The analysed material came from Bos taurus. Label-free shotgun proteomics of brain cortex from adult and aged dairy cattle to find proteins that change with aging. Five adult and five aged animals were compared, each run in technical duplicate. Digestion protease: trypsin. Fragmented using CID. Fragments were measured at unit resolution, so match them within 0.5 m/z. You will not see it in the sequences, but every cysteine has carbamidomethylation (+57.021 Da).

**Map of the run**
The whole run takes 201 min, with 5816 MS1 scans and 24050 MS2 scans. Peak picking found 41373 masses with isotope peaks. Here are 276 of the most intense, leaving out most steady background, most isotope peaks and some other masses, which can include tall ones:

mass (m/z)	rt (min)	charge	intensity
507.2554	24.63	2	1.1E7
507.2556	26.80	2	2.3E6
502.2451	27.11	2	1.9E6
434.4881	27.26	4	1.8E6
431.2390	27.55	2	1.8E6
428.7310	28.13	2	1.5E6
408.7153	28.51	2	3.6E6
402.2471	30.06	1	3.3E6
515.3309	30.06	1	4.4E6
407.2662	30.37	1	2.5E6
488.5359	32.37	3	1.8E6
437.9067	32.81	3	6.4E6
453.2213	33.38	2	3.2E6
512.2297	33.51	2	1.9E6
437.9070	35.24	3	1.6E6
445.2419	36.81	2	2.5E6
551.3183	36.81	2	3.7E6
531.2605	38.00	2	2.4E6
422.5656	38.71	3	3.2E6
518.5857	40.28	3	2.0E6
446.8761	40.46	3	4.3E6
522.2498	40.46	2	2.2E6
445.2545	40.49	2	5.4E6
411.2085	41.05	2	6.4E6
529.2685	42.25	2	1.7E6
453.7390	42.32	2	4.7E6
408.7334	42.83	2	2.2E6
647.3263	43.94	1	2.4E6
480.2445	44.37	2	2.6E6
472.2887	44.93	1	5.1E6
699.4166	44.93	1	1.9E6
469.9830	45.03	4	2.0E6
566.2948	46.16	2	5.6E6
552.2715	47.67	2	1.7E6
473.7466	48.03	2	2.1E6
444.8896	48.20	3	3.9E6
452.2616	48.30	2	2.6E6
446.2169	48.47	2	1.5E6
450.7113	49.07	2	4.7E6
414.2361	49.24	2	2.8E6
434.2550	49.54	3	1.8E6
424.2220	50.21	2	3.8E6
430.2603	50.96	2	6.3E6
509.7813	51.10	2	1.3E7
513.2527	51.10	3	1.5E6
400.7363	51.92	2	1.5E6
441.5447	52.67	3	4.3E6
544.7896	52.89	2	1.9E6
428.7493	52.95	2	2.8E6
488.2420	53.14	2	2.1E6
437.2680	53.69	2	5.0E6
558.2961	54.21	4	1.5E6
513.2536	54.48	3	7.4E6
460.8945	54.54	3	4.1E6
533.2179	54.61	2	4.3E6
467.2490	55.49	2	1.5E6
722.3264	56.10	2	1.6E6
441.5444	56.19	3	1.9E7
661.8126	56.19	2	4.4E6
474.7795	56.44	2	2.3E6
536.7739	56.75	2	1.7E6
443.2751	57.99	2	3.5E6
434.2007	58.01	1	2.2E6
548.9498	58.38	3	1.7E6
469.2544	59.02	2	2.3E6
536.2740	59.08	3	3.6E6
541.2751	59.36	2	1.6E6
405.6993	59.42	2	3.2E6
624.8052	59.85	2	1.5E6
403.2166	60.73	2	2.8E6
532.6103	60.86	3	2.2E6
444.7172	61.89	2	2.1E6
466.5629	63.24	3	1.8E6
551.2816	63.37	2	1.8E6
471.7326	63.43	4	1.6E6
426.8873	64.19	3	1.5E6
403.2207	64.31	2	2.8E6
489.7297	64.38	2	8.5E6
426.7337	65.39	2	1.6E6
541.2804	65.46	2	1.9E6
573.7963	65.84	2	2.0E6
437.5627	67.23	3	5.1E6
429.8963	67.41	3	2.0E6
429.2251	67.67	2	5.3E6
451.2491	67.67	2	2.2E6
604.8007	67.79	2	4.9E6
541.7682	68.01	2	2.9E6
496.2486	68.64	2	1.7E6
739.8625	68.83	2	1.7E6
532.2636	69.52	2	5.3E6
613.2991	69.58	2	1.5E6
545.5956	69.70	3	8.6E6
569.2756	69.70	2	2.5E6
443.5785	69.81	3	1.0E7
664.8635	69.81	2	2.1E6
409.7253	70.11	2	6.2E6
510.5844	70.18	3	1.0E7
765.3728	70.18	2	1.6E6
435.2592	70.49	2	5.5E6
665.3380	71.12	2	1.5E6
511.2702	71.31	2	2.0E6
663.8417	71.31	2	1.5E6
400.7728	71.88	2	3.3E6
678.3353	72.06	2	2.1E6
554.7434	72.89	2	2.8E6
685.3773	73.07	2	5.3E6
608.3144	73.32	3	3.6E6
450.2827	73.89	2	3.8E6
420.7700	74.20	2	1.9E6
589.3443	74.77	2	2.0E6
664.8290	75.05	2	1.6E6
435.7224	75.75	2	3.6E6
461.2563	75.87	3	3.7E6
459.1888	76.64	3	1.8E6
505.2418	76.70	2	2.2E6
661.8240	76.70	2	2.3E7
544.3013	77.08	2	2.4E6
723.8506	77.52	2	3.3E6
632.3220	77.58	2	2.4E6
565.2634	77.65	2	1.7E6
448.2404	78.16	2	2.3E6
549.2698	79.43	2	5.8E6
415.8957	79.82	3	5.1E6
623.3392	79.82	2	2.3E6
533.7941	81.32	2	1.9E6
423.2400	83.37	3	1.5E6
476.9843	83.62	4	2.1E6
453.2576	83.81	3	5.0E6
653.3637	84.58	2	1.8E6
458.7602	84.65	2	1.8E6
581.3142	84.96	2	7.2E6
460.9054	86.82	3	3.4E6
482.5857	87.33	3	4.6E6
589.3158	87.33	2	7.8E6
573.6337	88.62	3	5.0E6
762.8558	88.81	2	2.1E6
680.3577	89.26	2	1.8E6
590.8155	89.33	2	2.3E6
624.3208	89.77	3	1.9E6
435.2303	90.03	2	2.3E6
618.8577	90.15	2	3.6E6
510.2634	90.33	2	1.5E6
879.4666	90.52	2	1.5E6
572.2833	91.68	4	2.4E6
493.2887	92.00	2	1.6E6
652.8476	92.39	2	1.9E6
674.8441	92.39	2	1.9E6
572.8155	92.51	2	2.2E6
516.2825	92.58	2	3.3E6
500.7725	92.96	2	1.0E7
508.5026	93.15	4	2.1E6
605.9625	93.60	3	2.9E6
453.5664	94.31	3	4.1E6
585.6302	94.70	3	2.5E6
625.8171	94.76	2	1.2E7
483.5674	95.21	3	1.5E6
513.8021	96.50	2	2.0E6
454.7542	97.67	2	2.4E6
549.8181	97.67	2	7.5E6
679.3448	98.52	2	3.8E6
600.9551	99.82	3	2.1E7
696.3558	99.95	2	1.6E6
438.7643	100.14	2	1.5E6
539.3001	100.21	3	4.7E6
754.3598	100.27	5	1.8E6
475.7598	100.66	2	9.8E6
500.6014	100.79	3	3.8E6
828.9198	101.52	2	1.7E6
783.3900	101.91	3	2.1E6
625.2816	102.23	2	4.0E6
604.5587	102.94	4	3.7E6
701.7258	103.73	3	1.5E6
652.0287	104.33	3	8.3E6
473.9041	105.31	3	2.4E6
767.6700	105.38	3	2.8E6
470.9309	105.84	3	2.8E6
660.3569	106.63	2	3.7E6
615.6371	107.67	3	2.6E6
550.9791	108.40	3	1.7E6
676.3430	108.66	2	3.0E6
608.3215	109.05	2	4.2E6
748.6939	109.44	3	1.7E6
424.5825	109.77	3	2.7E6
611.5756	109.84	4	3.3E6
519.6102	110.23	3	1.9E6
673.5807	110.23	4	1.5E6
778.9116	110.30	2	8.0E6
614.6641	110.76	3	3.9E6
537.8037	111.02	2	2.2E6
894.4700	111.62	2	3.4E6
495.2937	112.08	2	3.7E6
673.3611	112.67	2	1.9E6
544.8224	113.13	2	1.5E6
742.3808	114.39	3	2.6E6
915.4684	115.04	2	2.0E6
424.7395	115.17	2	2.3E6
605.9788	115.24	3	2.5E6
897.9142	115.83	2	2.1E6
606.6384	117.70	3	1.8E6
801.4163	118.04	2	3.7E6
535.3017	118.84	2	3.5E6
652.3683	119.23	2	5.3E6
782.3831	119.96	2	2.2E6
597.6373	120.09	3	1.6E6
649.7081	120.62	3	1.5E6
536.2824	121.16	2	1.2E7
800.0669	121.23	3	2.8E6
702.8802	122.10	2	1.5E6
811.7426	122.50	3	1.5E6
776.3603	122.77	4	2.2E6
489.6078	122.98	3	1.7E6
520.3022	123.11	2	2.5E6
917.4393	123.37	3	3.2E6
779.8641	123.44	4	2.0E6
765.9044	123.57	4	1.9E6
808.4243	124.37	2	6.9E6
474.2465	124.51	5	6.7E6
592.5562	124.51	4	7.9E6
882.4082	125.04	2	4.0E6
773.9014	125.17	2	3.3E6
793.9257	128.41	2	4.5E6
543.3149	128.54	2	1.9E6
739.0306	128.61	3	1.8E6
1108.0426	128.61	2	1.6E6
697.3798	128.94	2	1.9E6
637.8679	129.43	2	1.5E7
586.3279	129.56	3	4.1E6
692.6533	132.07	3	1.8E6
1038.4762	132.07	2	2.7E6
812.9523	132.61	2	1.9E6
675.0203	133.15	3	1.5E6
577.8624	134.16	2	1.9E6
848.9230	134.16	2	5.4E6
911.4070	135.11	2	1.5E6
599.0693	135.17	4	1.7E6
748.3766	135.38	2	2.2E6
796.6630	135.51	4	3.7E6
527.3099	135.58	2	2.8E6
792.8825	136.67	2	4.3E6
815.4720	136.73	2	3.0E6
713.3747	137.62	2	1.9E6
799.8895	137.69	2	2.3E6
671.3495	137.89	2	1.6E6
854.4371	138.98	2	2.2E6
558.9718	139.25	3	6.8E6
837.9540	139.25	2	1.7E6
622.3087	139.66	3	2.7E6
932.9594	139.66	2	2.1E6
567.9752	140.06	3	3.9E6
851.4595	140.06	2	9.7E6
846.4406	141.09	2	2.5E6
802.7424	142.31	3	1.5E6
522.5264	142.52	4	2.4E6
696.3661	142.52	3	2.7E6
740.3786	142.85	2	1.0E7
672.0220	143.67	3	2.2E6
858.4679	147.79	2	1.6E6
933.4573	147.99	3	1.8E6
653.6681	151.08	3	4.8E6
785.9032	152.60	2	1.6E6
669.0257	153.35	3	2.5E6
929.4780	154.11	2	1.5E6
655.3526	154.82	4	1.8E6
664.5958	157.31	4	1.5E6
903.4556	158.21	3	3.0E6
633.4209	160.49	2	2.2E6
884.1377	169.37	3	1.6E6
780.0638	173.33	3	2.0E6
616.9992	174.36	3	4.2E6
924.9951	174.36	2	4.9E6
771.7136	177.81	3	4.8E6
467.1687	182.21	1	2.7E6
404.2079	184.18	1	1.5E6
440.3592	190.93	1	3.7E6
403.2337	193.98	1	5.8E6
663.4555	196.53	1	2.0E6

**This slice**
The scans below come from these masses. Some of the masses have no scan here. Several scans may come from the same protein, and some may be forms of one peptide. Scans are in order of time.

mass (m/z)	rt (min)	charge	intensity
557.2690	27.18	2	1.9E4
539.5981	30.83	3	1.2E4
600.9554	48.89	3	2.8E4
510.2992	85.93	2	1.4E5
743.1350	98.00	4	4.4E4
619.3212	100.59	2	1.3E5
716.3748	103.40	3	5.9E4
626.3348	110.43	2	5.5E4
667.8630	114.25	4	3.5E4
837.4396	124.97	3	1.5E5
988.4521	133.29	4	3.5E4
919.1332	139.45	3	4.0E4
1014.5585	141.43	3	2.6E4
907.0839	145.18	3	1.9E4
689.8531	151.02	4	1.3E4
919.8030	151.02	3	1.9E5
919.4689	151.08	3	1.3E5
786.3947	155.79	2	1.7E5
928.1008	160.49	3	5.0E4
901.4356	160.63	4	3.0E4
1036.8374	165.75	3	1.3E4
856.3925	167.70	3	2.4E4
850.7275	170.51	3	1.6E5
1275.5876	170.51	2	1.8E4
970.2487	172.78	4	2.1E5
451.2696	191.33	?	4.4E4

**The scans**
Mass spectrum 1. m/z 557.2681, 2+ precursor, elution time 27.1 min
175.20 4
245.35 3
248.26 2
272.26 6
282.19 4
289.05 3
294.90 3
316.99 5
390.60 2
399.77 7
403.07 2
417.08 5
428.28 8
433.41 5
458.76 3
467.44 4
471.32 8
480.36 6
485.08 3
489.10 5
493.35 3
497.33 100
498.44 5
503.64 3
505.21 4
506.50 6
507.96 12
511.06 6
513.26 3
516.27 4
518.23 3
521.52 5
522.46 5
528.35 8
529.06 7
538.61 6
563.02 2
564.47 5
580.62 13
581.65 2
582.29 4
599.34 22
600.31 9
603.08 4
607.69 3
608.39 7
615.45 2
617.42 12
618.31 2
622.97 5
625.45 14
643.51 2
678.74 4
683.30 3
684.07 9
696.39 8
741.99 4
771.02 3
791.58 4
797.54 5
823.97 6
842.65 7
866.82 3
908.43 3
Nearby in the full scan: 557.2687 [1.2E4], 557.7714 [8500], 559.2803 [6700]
Sequences that fit:
#1 GSGDTAQPQPR, high
Protein: Glucose-6-phosphate 1-dehydrogenase (G6PD, A0AAA9SCJ6)
What each peak is: y1 (175.20) | y2 (272.26) | b6-H2O (471.32) | y4-NH3 (480.36) | b6 (489.10) | y4 (497.33) | y4 isotope (498.44) | b7-H2O (599.34) | y5-NH3 (608.39) | b7 (617.42) | b7 isotope (618.31) | y5 (625.45) | y7 (797.54)

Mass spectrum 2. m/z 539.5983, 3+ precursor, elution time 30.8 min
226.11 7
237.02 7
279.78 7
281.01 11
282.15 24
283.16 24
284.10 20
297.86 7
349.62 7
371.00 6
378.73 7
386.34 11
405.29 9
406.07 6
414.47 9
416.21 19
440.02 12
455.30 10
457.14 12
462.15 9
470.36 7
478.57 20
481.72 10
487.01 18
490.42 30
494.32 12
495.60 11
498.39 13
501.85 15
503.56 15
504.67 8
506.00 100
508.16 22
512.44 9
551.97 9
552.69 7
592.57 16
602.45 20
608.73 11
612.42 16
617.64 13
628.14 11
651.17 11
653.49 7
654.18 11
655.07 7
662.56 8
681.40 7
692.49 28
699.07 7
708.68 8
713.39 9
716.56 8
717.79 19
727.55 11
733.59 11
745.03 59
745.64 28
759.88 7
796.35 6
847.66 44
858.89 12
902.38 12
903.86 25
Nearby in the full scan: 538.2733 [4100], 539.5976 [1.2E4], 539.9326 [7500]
Sequences that fit:
#1 KSEEQIGETHETTK, high
Protein: Ankyrin 2 (ANK2, A0AAA9T728)
What each peak is: b9^2 (501.85) | y9^2 (508.16) | b5 (602.45) | y13^2 (745.03) | y8 (902.38)

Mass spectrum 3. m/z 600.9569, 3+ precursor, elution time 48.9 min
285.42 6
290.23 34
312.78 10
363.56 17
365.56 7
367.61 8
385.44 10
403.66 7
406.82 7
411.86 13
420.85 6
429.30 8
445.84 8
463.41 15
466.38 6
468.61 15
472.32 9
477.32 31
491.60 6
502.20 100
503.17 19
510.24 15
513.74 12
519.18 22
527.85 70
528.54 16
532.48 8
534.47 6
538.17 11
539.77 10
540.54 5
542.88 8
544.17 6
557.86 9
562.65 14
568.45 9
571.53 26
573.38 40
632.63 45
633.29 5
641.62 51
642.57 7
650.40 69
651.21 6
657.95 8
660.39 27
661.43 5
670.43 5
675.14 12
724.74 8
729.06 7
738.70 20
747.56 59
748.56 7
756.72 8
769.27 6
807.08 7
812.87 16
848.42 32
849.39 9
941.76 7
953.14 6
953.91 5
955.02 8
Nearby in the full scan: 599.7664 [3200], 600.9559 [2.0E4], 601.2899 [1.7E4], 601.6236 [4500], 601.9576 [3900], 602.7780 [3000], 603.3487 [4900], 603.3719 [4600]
Sequences that fit:
#1 TGRPQGQDLTSSAPDDR, high
Protein: Ankyrin 2 (ANK2, A0AAA9T728)
What each peak is: y2 (290.23) | b7^2 (363.56) | b8-H2O^2 (411.86) | b8^2 (420.85) | y9-H2O^2 (472.32) | b9^2 (477.32) | y4 (502.20) | y4 isotope (503.17) | b10^2 (527.85) | b11^2 (571.53) | y5 (573.38) | b13-H2O^2 (641.62) | b13^2 (650.40) | y6 (660.39) | y6 isotope (661.43) | y7 or b15-H2O^2 (747.56) | b15^2 (756.72) | y8 (848.42) | y8 isotope (849.39)

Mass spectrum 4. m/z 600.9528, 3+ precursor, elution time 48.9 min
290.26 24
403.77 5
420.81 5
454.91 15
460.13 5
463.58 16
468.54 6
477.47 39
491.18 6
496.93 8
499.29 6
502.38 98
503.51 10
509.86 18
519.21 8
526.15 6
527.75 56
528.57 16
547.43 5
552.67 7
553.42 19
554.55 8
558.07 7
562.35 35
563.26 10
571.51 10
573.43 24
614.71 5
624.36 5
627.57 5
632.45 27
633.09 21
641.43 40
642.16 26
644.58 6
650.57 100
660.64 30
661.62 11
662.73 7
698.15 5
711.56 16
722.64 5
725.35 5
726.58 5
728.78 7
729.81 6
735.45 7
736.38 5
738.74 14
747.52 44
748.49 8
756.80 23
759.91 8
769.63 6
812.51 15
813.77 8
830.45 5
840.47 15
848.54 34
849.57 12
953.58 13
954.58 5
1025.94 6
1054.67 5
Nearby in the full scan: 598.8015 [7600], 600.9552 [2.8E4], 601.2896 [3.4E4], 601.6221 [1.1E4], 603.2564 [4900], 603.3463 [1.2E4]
The same precursor as scan 3 and at about the same time. The peaks in common include that scan's b10^2, b11^2, b13^2, b15^2, y2, y4, y5 and y8.
Sequences that fit:
#1 TGRPQGQDLTSSAPDDR, high
Protein: Ankyrin 2 (ANK2, A0AAA9T728)
What each peak is: y2 (290.26) | b8^2 (420.81) | b9^2 (477.47) | y4 (502.38) | y4 isotope (503.51) | b10^2 (527.75) | b11-H2O^2 (562.35) | b11^2 (571.51) | y5 (573.43) | b13-H2O^2 (641.43) | b13^2 (650.57) | y7 (747.52) | y7 isotope (748.49) | b15^2 (756.80) | b8 (840.47) | y8 (848.54) | y8 isotope (849.57) | b9 (953.58) | b9 isotope (954.58) | b10 (1054.67)

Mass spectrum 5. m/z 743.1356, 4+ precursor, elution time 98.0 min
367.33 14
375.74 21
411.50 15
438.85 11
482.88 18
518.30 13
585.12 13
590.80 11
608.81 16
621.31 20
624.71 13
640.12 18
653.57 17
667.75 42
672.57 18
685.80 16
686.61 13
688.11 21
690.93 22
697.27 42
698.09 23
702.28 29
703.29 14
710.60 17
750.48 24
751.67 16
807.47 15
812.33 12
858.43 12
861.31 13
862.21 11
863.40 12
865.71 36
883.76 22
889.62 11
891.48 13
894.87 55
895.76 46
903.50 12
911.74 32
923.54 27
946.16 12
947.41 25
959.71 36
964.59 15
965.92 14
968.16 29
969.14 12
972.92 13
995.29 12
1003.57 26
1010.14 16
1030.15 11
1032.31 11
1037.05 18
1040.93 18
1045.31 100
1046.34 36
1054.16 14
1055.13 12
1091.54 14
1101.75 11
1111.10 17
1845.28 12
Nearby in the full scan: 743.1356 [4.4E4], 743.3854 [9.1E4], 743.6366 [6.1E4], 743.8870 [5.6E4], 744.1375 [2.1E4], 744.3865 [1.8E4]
Sequences that fit:
#1 LATPEDKQDVDKQYVGFATLPNQVHR, fairly high
Protein: Septin-5 (SEPTIN5, Q0VC68)
What each peak is: y6^2 (375.74) | y8^2 (482.88) | y9^2 (518.30) | y5 (653.57) | y6 (750.48) | y7 (863.40) | b15^2 (865.71) | b16^2 (894.87) | y8 (964.59) | b17^2 (968.16) | b18^2 (1003.57) | b19-H2O^2 (1045.31) | b19^2 (1054.16) | b20-H2O^2 (1101.75)

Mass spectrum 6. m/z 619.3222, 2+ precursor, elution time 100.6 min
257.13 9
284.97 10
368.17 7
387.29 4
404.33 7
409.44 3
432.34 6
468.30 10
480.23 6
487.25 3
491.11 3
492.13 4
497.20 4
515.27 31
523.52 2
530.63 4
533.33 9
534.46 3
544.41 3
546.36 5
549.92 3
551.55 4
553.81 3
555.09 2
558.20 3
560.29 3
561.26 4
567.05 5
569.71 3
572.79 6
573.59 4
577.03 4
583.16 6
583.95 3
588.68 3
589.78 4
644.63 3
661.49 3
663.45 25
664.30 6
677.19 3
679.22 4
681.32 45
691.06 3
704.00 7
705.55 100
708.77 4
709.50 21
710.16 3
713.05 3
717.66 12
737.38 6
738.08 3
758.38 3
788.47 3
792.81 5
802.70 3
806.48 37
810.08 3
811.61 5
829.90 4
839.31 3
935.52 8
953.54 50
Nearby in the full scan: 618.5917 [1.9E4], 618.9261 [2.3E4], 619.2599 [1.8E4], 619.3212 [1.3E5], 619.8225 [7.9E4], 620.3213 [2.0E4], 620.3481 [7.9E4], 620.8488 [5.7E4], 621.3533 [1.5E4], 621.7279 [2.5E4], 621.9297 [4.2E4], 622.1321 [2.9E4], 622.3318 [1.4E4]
Sequences that fit:
#1 AGGVFTPGAAFSR, high
Protein: Saccharopine dehydrogenase-like oxidoreductase (SCCPDH, Q3T067)
What each peak is: a4 (257.13) | b4 (284.97) | a5 (404.33) | b5 (432.34) | y9-H2O^2 (468.30) | y4 (480.23) | b6-H2O (515.27) | b6 (533.33) | y7 (705.55) | b9 (758.38) | y8-H2O (788.47) | y8 (806.48) | y9-H2O (935.52) | y9 (953.54)

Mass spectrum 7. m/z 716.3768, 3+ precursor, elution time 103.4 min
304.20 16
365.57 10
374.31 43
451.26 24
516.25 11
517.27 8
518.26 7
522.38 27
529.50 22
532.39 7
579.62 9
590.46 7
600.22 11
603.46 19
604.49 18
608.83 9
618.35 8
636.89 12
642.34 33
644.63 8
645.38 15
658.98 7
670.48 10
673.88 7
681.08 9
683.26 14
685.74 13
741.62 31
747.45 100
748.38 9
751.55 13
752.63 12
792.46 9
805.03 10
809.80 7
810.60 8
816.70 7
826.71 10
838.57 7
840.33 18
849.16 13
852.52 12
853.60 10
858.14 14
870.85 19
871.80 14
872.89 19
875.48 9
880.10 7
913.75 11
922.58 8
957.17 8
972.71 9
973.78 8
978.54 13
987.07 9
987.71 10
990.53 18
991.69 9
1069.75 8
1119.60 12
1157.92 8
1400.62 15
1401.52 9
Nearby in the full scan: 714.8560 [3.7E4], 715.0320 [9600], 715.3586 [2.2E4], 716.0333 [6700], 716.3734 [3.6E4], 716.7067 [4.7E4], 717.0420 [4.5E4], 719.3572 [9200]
Sequences that fit:
#1 KTSLVIVESAEDQPQAFER, fairly high
Protein: Ankyrin 2 (ANK2, A0AAA9T728)
What each peak is: y2 (304.20) | y6^2 (374.31) | y3 (451.26) | y4 (522.38) | b5 (529.50) | b11^2 (579.62) | b12^2 (636.89) | b6 (642.34) | b7 (741.62) | y6 (747.45) | y6 isotope (748.38) | y14^2 (809.80) | b16^2 (849.16) | b8-H2O (852.52) | y7 (875.48) | b17-H2O^2 (913.75) | b17^2 (922.58) | b18^2 (987.07) | y8 (990.53) | y8 isotope (991.69) | y9 (1119.60)

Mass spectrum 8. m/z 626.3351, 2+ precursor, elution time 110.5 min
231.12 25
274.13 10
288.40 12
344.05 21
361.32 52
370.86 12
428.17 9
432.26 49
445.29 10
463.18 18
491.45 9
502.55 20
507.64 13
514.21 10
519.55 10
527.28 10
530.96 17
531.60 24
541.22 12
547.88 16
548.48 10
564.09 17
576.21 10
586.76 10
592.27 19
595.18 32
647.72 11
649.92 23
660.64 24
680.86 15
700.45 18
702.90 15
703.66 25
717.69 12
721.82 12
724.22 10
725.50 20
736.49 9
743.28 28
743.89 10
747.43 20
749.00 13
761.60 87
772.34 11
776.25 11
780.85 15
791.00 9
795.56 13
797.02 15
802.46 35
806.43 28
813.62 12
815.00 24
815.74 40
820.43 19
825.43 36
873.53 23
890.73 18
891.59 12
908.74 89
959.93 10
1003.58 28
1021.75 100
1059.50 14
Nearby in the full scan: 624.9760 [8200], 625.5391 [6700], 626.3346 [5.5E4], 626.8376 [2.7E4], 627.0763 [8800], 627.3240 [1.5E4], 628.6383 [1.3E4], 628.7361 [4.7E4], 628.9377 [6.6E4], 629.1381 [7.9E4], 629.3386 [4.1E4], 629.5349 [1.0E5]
Sequences that fit:
#1 TELFTEVASVR, high
Protein: Ankyrin 2 (ANK2, A0AAA9T728)
What each peak is: b2 (231.12) | y2 (274.13) | y3 (361.32) | y4 (432.26) | b4 (491.45) | y5 (531.60) | b5 (592.27) | y6 (660.64) | y7 (761.60) | b7-H2O (802.46) | b7 (820.43) | b8-H2O (873.53) | y8 (908.74) | y9 (1021.75)

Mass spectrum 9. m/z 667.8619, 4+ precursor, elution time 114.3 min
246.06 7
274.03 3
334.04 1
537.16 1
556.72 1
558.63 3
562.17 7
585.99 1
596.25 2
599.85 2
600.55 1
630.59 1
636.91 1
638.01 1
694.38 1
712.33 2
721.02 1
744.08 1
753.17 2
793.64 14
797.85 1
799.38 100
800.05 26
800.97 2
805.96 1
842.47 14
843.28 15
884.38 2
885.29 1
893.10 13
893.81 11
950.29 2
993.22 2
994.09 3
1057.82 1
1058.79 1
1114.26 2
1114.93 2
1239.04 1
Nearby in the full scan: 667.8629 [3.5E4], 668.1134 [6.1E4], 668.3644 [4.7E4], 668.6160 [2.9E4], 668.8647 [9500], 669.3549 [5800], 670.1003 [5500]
Sequences that fit:
#1 CIPALESITPANEDQKTGIEIIKK, fairly high
Protein: 60 kDa heat shock protein, mitochondrial (HSPD1, P31081)
What each peak is: a2 (246.06) | b2 (274.03) | y15^3 (562.17) | y14^2 or y22-NH3^3 (793.64) | y22^3 (799.38) | y15^2 (842.47) | y16^2 (893.10) | y18^2 (993.22) | y20^2 (1114.26)

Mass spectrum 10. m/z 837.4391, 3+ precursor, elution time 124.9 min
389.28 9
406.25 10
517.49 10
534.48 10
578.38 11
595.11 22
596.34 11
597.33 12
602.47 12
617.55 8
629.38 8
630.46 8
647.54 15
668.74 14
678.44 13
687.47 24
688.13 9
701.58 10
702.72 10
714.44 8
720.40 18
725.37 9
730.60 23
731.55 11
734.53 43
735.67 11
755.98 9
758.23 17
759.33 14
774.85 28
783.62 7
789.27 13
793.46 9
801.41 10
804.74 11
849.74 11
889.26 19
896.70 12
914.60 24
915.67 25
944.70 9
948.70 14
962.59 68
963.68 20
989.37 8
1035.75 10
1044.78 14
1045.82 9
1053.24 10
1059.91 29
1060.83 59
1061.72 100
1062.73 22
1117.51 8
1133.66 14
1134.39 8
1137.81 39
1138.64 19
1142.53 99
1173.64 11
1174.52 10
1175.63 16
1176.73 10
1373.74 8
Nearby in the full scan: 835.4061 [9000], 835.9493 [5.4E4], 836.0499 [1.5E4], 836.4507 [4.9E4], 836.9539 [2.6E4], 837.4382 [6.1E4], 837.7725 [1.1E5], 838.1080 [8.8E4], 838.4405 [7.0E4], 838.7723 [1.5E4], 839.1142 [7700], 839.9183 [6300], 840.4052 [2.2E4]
Sequences that fit:
#1 VKPVFEEPPNPTNVEVSLQQMK, high
Protein: Tropomodulin 2 (TMOD2, A0AAA9S6S8)
What each peak is: y3-NH3 (389.28) | y3 (406.25) | y4 (534.48) | y5-H2O (629.38) | y5 (647.54) | b12^2 (668.74) | y12^2 (687.47) | y6 (734.53) | y6 isotope (735.67) | b16^2 (889.26) | y8 (962.59) | y8 isotope (963.68) | b18^2 (989.37) | b19^2 (1053.24) | y9 (1061.72) | y9 isotope (1062.73) | b20^2 (1117.51) | b10 (1137.81) | b10 isotope (1138.64) | y20^2 (1142.53) | y10 (1175.63) | y10 isotope (1176.73) | y12 (1373.74)

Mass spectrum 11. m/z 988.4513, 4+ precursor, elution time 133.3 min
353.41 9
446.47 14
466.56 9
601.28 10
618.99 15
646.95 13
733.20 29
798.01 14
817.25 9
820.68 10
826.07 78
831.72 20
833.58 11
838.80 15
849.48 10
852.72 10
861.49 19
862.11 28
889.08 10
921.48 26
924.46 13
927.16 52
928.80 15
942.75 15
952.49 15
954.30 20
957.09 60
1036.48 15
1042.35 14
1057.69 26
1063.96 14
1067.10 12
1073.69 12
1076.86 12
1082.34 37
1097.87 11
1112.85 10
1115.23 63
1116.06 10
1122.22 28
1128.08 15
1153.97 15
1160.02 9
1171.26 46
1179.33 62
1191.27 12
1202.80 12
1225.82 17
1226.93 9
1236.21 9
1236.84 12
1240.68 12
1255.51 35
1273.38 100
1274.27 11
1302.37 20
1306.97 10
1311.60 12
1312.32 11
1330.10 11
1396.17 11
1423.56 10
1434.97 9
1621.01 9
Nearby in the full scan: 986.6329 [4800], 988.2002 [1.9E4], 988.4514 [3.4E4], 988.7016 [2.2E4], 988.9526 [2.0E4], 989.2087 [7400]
Sequences that fit:
#1 GSMYMQQQQPLLSTQDFNMAADIDPQNADVYHHR as its M+1 isotope, low
#2 GSMYMQQQQPLLSTQDFN[+0.9840]MAADIDPQNADVYHHR, very low
#3 GSMYMQQQQPLLSTQDFNMAADIDPQN[+0.9840]ADVYHHR, very low
#4 GSMYMQQQQPLLSTQ[+0.9840]DFNMAADIDPQNADVYHHR, very low
Protein: Mitochondrial import receptor subunit TOM70 (TOMM70, Q08E34), if the peptide is right
What each peak is (best match): y6 or b7 (826.07) | y15^2 or b15^2 (861.49) | y24^3 (924.46) | y16^2 (927.16) | b8 (954.30) | y25^3 (957.09) | y27^3 (1042.35) | y18^2 (1057.69) | b9 (1082.34) | y19^2 or b19^2 (1115.23) | y30^3 (1171.26) | b10 (1179.33) | y10 (1236.21) | y22^2 (1273.38) | y25^2 (1434.97)

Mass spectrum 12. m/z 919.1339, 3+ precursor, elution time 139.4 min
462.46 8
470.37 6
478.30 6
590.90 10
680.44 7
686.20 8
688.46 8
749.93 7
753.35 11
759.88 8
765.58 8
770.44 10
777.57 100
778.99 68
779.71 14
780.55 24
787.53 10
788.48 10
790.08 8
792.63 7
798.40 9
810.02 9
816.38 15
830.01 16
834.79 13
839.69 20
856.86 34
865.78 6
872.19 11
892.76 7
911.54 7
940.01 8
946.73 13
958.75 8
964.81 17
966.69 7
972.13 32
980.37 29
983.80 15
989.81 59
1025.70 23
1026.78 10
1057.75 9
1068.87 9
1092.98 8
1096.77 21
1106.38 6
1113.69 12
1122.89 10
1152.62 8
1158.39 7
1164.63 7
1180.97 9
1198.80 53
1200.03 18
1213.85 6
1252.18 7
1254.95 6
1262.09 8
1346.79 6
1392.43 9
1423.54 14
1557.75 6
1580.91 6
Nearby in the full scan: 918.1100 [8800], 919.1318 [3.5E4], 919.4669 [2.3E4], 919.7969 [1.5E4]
Sequences that fit:
#1 ETVSQRPEATVPTDFATFPSSAFLR as its M+1 isotope, fairly high
Protein: Dynactin subunit 1 (DCTN1, A0A3Q1LJA4)
What each peak is: y6 (680.44) | y7 (777.57) | y14^2 (778.99) | b7-H2O or y21^3 (780.55) | b7 (798.40) | b15^2 (830.01) | b16-H2O^2 (856.86) | b16^2 (865.78) | b18^2 (989.81) | y9 (1025.70) | y9 isotope (1026.78) | y10 (1096.77) | b11 (1198.80)

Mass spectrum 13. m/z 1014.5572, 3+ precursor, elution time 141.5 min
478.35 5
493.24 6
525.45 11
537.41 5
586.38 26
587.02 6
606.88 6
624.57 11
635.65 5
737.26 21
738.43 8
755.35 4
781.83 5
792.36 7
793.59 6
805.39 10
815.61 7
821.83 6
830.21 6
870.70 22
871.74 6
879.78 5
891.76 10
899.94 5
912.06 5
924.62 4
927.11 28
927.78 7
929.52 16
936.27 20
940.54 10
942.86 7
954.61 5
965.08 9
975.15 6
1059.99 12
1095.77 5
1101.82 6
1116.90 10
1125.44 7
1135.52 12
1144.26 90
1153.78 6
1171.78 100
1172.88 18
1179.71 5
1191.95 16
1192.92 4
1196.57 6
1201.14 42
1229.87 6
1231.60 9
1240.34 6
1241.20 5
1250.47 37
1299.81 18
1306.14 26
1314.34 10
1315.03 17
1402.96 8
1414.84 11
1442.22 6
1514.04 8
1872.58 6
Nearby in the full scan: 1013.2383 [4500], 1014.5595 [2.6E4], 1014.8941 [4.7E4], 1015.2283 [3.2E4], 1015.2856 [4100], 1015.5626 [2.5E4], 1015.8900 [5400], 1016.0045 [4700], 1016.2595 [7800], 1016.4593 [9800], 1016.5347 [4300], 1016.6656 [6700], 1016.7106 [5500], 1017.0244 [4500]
Sequences that fit:
#1 SLTIQVIPIQAHQVVDGAPPALETSLDTK, high
Protein: Glial fibrillary acidic protein (GFAP, A0A3Q1MHT3)
What each peak is: b5-H2O (525.45) | y11^2 (586.38) | b6-H2O (624.57) | y25-H2O^3 or y17^2 (870.70) | b17-H2O^2 (891.76) | b18-H2O^2 (927.11) | b18^2 (936.27) | y19^2 (975.15) | y21^2 (1095.77) | b22^2 (1125.44) | y22-H2O^2 or y22-NH3^2 (1135.52) | y22^2 (1144.26) | y11-H2O (1153.78) | y11 (1171.78) | y11 isotope (1172.88) | y23-H2O^2 (1191.95) | y23^2 (1201.14) | b24^2 (1240.34) | y24^2 (1250.47) | y13 (1299.81) | y25^2 (1314.34) | y14 (1414.84) | y15 (1514.04)

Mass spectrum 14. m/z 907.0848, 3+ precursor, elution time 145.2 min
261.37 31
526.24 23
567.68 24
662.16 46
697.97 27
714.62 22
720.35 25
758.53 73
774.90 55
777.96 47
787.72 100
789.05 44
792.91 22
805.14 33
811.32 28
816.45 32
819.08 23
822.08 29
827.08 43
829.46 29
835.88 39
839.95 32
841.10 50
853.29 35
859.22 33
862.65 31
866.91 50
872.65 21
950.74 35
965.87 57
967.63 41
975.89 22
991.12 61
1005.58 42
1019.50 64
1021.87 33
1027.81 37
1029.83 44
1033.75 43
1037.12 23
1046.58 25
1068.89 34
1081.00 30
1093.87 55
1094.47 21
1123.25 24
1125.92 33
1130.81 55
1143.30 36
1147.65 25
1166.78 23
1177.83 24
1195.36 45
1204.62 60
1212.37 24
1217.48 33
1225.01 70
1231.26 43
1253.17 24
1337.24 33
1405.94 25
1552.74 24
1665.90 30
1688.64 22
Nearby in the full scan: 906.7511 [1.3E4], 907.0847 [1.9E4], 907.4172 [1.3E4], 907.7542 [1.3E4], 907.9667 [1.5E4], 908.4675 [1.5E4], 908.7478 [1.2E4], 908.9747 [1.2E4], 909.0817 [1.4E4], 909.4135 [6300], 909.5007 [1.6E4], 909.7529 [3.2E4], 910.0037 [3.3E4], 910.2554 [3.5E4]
Sequences that fit:
#1 VNWQSYLQGQMISSEDCEFIQR as its M+1 isotope, low
Protein: V-type proton ATPase subunit H (ATP6V1H, O46563), if the peptide is right
What each peak is: y13^2 (822.08) | y7 (967.63) | b8 (1019.50) | b19-H2O^2 (1143.30) | b10 (1204.62) | y20^2 (1253.17)

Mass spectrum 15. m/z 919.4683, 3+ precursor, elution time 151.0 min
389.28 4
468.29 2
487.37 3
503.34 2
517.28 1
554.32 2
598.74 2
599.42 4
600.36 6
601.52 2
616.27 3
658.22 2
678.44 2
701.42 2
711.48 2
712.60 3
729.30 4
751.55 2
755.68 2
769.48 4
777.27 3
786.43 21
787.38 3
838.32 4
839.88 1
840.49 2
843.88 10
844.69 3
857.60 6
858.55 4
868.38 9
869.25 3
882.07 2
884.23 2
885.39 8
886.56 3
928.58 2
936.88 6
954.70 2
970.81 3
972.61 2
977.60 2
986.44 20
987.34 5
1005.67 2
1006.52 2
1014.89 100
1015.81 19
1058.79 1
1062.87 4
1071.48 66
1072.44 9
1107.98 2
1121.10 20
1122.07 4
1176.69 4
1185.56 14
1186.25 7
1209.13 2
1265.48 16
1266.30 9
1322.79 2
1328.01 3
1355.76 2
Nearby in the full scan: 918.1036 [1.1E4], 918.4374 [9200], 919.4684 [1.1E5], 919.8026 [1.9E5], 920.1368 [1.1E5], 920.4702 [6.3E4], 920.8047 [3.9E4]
Sequences that fit:
#1 LNCEVLGVSVDSQFTHLAWINTPR, high
Protein: Peroxiredoxin-2 (PRDX2, Q9BGI3)
What each peak is: y4 (487.37) | y5 (600.36) | y5 isotope (601.52) | b5 (616.27) | y11^2 (678.44) | b6 (729.30) | y14^2 or y22^3 (843.88) | b8-NH3 (868.38) | b8-NH3 isotope (869.25) | b8 (885.39) | b8 isotope (886.56) | y17^2 or b18^2 (986.44) | y18-H2O^2 (1005.67) | y18^2 (1014.89) | b10 (1071.48) | b10 isotope (1072.44) | y21^2 (1185.56) | y22^2 (1265.48)

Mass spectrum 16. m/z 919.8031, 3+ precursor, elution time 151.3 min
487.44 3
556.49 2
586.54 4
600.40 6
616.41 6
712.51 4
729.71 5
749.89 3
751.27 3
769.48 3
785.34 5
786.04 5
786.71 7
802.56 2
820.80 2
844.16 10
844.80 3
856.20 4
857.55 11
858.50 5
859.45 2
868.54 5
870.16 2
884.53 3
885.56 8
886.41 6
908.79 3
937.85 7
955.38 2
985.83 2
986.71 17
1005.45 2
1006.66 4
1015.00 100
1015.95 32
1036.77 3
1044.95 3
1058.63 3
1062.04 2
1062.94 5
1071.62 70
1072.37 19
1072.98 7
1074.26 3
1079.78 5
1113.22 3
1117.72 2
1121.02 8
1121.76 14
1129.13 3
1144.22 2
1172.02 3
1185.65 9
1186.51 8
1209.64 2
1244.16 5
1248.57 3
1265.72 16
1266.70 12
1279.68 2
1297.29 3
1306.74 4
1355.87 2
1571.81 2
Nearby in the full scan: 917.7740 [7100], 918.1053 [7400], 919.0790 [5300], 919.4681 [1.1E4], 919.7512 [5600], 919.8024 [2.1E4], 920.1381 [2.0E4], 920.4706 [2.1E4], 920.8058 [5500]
Sequences that fit:
#1 LNCEVLGVSVDSQ[+0.9840]FTHLAWINTPR, very low
Protein: Peroxiredoxin-2 (PRDX2, Q9BGI3), if the peptide is right
What each peak is: y4 (487.44) | y5 (600.40) | b5 (616.41) | b6-NH3 (712.51) | y14^2 (844.16) | y7 (857.55) | y7 isotope (858.50) | b8-NH3 (868.54) | b8 (885.56) | y17^2 or b18^2 (986.71) | y18^2 (1015.00) | b10 or y19^2 (1071.62) | b19^2 (1079.78) | y20^2 (1121.02) | y21^2 (1185.65) | y22^2 (1265.72) | y11 (1355.87) | y13 (1571.81)

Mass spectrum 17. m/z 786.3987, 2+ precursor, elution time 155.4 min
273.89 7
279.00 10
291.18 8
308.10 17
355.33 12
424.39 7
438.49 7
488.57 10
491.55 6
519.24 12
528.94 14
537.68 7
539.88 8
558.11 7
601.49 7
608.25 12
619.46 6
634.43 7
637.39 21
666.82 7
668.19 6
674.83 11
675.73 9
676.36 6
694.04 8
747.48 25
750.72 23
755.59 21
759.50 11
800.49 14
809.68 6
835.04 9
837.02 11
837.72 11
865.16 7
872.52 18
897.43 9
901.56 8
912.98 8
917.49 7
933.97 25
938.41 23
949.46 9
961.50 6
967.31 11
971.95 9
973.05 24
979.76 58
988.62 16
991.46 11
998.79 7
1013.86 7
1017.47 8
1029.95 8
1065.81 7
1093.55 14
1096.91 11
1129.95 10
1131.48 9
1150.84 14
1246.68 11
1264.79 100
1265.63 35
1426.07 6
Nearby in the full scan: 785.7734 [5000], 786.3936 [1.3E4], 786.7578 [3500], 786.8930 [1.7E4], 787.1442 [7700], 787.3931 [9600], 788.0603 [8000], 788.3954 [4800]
Sequences that fit: unidentified

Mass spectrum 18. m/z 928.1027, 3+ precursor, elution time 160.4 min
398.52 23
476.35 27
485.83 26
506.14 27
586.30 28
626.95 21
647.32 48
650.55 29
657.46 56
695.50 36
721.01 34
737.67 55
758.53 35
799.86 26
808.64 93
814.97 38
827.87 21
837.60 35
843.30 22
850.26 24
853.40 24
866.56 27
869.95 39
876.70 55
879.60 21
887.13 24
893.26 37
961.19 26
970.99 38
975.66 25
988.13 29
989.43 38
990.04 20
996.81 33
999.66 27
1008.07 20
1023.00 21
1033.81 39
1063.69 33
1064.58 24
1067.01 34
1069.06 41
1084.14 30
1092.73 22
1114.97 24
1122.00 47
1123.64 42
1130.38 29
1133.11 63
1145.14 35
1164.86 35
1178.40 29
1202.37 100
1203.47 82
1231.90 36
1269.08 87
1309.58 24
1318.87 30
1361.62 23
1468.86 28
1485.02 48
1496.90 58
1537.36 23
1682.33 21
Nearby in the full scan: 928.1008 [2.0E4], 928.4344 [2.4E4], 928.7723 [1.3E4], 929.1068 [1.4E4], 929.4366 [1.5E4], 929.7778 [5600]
Sequences that fit: not identified

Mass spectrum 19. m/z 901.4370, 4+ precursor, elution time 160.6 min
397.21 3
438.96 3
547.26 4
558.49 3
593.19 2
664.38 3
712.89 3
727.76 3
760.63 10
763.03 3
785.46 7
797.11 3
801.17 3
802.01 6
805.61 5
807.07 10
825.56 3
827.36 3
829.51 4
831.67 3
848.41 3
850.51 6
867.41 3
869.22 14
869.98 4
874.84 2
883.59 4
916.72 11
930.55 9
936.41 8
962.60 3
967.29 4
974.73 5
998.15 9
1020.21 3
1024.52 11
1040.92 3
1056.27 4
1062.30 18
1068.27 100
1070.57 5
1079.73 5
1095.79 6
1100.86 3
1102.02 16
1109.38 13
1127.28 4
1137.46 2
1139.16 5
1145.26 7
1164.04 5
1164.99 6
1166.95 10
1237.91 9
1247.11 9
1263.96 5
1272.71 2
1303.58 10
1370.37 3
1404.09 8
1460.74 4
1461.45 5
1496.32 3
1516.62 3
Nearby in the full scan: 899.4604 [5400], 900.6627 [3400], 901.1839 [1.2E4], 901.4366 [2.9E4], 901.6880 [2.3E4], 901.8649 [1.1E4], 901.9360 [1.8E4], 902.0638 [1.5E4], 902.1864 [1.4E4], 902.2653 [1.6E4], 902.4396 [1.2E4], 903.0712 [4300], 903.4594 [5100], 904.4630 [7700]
Sequences that fit:
#1 IGETPLADSILCDGLTDAFHN[+0.9840]YHMGITAENVAR, low
#2 IGETPLADSILCDGLTDAFHNYHMGITAEN[+0.9840]VAR, very low
Localization is not certain.
Protein: a variant or close relative of Acetyl-CoA acetyltransferase 2 (ACAT2, Q17QI3), if the peptide is right
What each peak is (best match): b7-H2O (664.38) | y7 (760.63) | y16^2 (916.72) | y9 (930.55) | y25^3 (936.41) | y27^3 (998.15) | y18^2 (1024.52) | y29^3 (1068.27) | y30^3 (1102.02) | y20^2 (1109.38) | y21^2 (1166.95) | y22-H2O^2 (1237.91) | y22^2 (1247.11) | y23^2 (1303.58) | y26^2 (1461.45)

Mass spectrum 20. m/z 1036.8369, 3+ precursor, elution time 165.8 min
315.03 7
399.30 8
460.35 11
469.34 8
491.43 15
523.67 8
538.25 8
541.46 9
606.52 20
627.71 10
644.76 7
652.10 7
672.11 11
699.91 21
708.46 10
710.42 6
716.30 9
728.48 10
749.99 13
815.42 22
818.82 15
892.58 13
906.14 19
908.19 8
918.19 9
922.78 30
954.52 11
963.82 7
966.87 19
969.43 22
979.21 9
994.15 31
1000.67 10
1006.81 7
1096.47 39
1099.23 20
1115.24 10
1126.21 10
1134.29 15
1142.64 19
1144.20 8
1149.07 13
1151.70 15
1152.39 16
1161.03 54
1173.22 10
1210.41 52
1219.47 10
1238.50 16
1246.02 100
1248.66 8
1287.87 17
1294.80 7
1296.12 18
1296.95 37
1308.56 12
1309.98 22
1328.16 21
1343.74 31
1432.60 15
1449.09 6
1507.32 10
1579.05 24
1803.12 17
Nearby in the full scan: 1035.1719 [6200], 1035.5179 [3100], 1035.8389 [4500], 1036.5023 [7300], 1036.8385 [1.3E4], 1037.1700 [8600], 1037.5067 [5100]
Sequences that fit:
#1 MN[+0.9840]GTLTAVESFLTISSGPEGLCVHDGTWK, medium
#2 MNGTLTAVESFLTISSGPEGLCVHDGTWK as its M+1 isotope, very low
Deamidation and a 13C precursor both add about 1 Da.
Protein: Saccharopine dehydrogenase-like oxidoreductase (SCCPDH, Q3T067)
What each peak is (best match): y2-H2O (315.03) | y4 (491.43) | y5 (606.52) | y12^2 (699.91) | y13^2 (728.48) | y15^2 (815.42) | b9 (918.19) | y17^2 (922.78) | b19^2 (969.43) | y18^2 (979.21) | y20^2 (1096.47) | b22^2 (1134.29) | y21-H2O^2 (1151.70) | b11 (1152.39) | y21^2 (1161.03) | y22^2 (1210.41) | y23^2 (1246.02) | b12-NH3 (1248.66) | y24^2 (1296.12) | b25^2 (1309.98) | y25-H2O^2 (1343.74)

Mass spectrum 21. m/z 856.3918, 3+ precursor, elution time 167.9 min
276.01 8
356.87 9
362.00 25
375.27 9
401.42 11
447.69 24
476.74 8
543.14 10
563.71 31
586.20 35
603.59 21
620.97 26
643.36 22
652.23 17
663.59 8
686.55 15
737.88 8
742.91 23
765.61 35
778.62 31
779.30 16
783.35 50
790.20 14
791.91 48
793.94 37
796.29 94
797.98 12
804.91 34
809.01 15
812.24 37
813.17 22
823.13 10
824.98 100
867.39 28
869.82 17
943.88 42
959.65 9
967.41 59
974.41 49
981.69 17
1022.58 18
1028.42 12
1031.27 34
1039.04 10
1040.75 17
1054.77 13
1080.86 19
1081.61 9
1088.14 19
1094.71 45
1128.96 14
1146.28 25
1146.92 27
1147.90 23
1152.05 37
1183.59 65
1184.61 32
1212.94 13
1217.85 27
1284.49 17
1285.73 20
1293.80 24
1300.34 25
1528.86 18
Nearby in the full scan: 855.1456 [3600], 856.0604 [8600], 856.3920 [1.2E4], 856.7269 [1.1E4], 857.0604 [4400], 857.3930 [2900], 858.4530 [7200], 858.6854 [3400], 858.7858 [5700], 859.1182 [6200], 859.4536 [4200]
Sequences that fit:
#1 IM[+15.9949]QSSSEVGYDAMLGDFVNMVEK as its M+1 isotope, very low
#2 IM[+15.9949]QSSSEVGYDAMLGDFVN[+0.9840]MVEK, very low
#3 IM[+15.9949]Q[+0.9840]SSSEVGYDAMLGDFVNMVEK, very low
Protein: 60 kDa heat shock protein, mitochondrial (HSPD1, P31081), if the peptide is right
What each peak is (best match): y2 (276.01) | y3 (375.27) | b7 (779.30) | b18^2 (974.41) | y8 (981.69) | b19^2 (1031.27) | b21^2 (1146.28) | b12 (1284.49) | b14 (1528.86)

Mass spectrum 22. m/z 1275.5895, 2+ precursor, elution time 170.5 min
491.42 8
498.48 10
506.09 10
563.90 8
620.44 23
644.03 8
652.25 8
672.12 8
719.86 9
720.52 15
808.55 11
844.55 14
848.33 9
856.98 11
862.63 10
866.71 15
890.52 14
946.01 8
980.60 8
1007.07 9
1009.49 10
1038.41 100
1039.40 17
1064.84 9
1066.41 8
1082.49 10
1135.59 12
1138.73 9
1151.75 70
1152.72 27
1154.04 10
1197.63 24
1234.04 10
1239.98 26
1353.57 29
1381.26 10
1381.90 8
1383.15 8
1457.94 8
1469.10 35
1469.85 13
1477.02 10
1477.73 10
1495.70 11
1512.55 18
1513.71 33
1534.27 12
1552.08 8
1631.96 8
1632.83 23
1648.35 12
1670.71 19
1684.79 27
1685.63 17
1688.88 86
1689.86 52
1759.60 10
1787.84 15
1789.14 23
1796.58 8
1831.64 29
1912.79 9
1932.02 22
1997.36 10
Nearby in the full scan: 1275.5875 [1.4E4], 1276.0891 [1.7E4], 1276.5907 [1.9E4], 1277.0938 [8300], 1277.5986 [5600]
Sequences that fit:
#1 IMQSSSEVGYDAMLGDFVNMVEK, high
Protein: 60 kDa heat shock protein, mitochondrial (HSPD1, P31081)
What each peak is: y5 (620.44) | b8-H2O (844.55) | b8 (862.63) | y7 (866.71) | y9 (1038.41) | y9 isotope (1039.40) | b10 (1082.49) | y10 (1151.75) | y10 isotope (1152.72) | b11 (1197.63) | y12 (1353.57) | b13-H2O (1381.90) | y13 (1469.10) | b14-NH3 (1495.70) | b14 (1512.55) | y14 (1631.96) | b16 (1684.79) | b16 isotope (1685.63) | y15 (1688.88) | y15 isotope (1689.86) | y16 (1787.84) | b17 (1831.64) | b18-H2O (1912.79)

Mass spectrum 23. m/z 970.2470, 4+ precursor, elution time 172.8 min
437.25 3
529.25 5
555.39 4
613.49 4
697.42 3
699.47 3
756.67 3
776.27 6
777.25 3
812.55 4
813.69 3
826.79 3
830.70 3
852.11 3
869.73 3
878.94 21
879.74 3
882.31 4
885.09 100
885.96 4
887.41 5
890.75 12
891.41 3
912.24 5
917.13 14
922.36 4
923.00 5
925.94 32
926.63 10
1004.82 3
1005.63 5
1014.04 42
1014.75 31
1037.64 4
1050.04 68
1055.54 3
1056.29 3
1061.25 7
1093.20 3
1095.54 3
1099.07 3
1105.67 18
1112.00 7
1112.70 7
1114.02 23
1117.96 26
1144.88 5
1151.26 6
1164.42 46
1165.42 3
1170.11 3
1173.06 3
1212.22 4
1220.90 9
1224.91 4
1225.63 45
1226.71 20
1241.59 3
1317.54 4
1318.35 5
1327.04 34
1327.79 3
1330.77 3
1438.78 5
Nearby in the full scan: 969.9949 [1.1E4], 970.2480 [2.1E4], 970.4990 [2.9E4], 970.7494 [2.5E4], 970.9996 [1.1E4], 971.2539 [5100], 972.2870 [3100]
Sequences that fit:
#1 VAEQVGIDKGDIPDLTQAPSSLMETLEQHLN[+0.9840]TLEGK, medium
#2 VAEQVGIDKGDIPDLTQAPSSLMETLEQ[+0.9840]HLNTLEGK, very low
Localization is not certain.
Protein: Clathrin coat assembly protein AP180 (SNAP91, A0AAA9SEM0), if the peptide is right
What each peak is (best match): y5-H2O (529.25) | b7 (697.42) | b8 (812.55) | b8 isotope (813.69) | y15^2 (878.94) | y24^3 (885.09) | b17^2 (890.75) | b18-H2O^2 or y25-H2O^3 (917.13) | b18^2 (925.94) | y18^2 (1014.75) | y19^2 (1050.04) | b11-NH3 (1095.54) | b11 (1112.70) | y20^2 (1114.02) | b22^2 or y31^3 (1117.96) | y21^2 (1164.42) | y22^2 (1220.90) | b12 (1225.63) | b12 isotope (1226.71) | y24^2 (1327.04)

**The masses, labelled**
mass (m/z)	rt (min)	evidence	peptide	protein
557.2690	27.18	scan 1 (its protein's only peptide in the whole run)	GSGDTAQPQPR	G6PD (rests on one peptide)
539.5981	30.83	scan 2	KSEEQIGETHETTK	ANK2
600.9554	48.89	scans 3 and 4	TGRPQGQDLTSSAPDDR	ANK2
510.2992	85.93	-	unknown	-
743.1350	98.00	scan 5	LATPEDKQDVDKQYVGFATLPNQVHR	SEPTIN5
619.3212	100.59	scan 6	AGGVFTPGAAFSR	SCCPDH
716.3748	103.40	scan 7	KTSLVIVESAEDQPQAFER	ANK2
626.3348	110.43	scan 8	TELFTEVASVR	ANK2
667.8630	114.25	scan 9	CIPALESITPANEDQKTGIEIIKK	HSPD1
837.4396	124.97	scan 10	VKPVFEEPPNPTNVEVSLQQMK	TMOD2
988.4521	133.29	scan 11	GSMYMQQQQPLLSTQDFNMAADIDPQNADVYHHR as its M+1 isotope (only a guess)	TOMM70, if the peptide is right
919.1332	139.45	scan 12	ETVSQRPEATVPTDFATFPSSAFLR as its M+1 isotope	DCTN1
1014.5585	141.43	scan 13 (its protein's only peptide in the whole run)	SLTIQVIPIQAHQVVDGAPPALETSLDTK	GFAP (rests on one peptide)
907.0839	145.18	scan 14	VNWQSYLQGQMISSEDCEFIQR as its M+1 isotope (only a guess)	ATP6V1H, if the peptide is right
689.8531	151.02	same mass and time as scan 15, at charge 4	LNCEVLGVSVDSQFTHLAWINTPR	PRDX2
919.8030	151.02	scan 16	LNCEVLGVSVDSQ[+0.9840]FTHLAWINTPR (only a guess)	PRDX2, if the peptide is right
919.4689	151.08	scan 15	LNCEVLGVSVDSQFTHLAWINTPR	PRDX2
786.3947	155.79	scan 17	unknown	-
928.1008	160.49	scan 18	unknown	-
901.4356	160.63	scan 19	IGETPLADSILCDGLTDAFHN[+0.9840]YHMGITAENVAR (uncertain)	a variant or close relative of ACAT2, if the peptide is right
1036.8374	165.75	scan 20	MN[+0.9840]GTLTAVESFLTISSGPEGLCVHDGTWK (uncertain)	SCCPDH
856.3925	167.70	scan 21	IM[+15.9949]QSSSEVGYDAMLGDFVNMVEK as its M+1 isotope (only a guess)	HSPD1, if the peptide is right
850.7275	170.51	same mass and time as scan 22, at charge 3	IMQSSSEVGYDAMLGDFVNMVEK	HSPD1
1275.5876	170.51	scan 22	IMQSSSEVGYDAMLGDFVNMVEK	HSPD1
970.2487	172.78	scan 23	VAEQVGIDKGDIPDLTQAPSSLMETLEQHLN[+0.9840]TLEGK (uncertain)	SNAP91, if the peptide is right
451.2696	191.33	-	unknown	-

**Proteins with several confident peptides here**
- Scans 2, 3, 4, 7 and 8: 4 peptides of Ankyrin 2 (ANK2, A0AAA9T728). These scans cover residues 2301-2314, 2546-2556, 3416-3432 and 3886-3904 of its 4179 residues.
- Scans 6 and 20: 2 peptides of Saccharopine dehydrogenase-like oxidoreductase (SCCPDH, Q3T067). These scans cover residues 170-198 and 395-407 of its 429 residues.
- Scans 9 and 22: 2 peptides of 60 kDa heat shock protein, mitochondrial (HSPD1, P31081). These scans cover residues 447-470 and 494-516 of its 573 residues. Scan 21 may belong here too.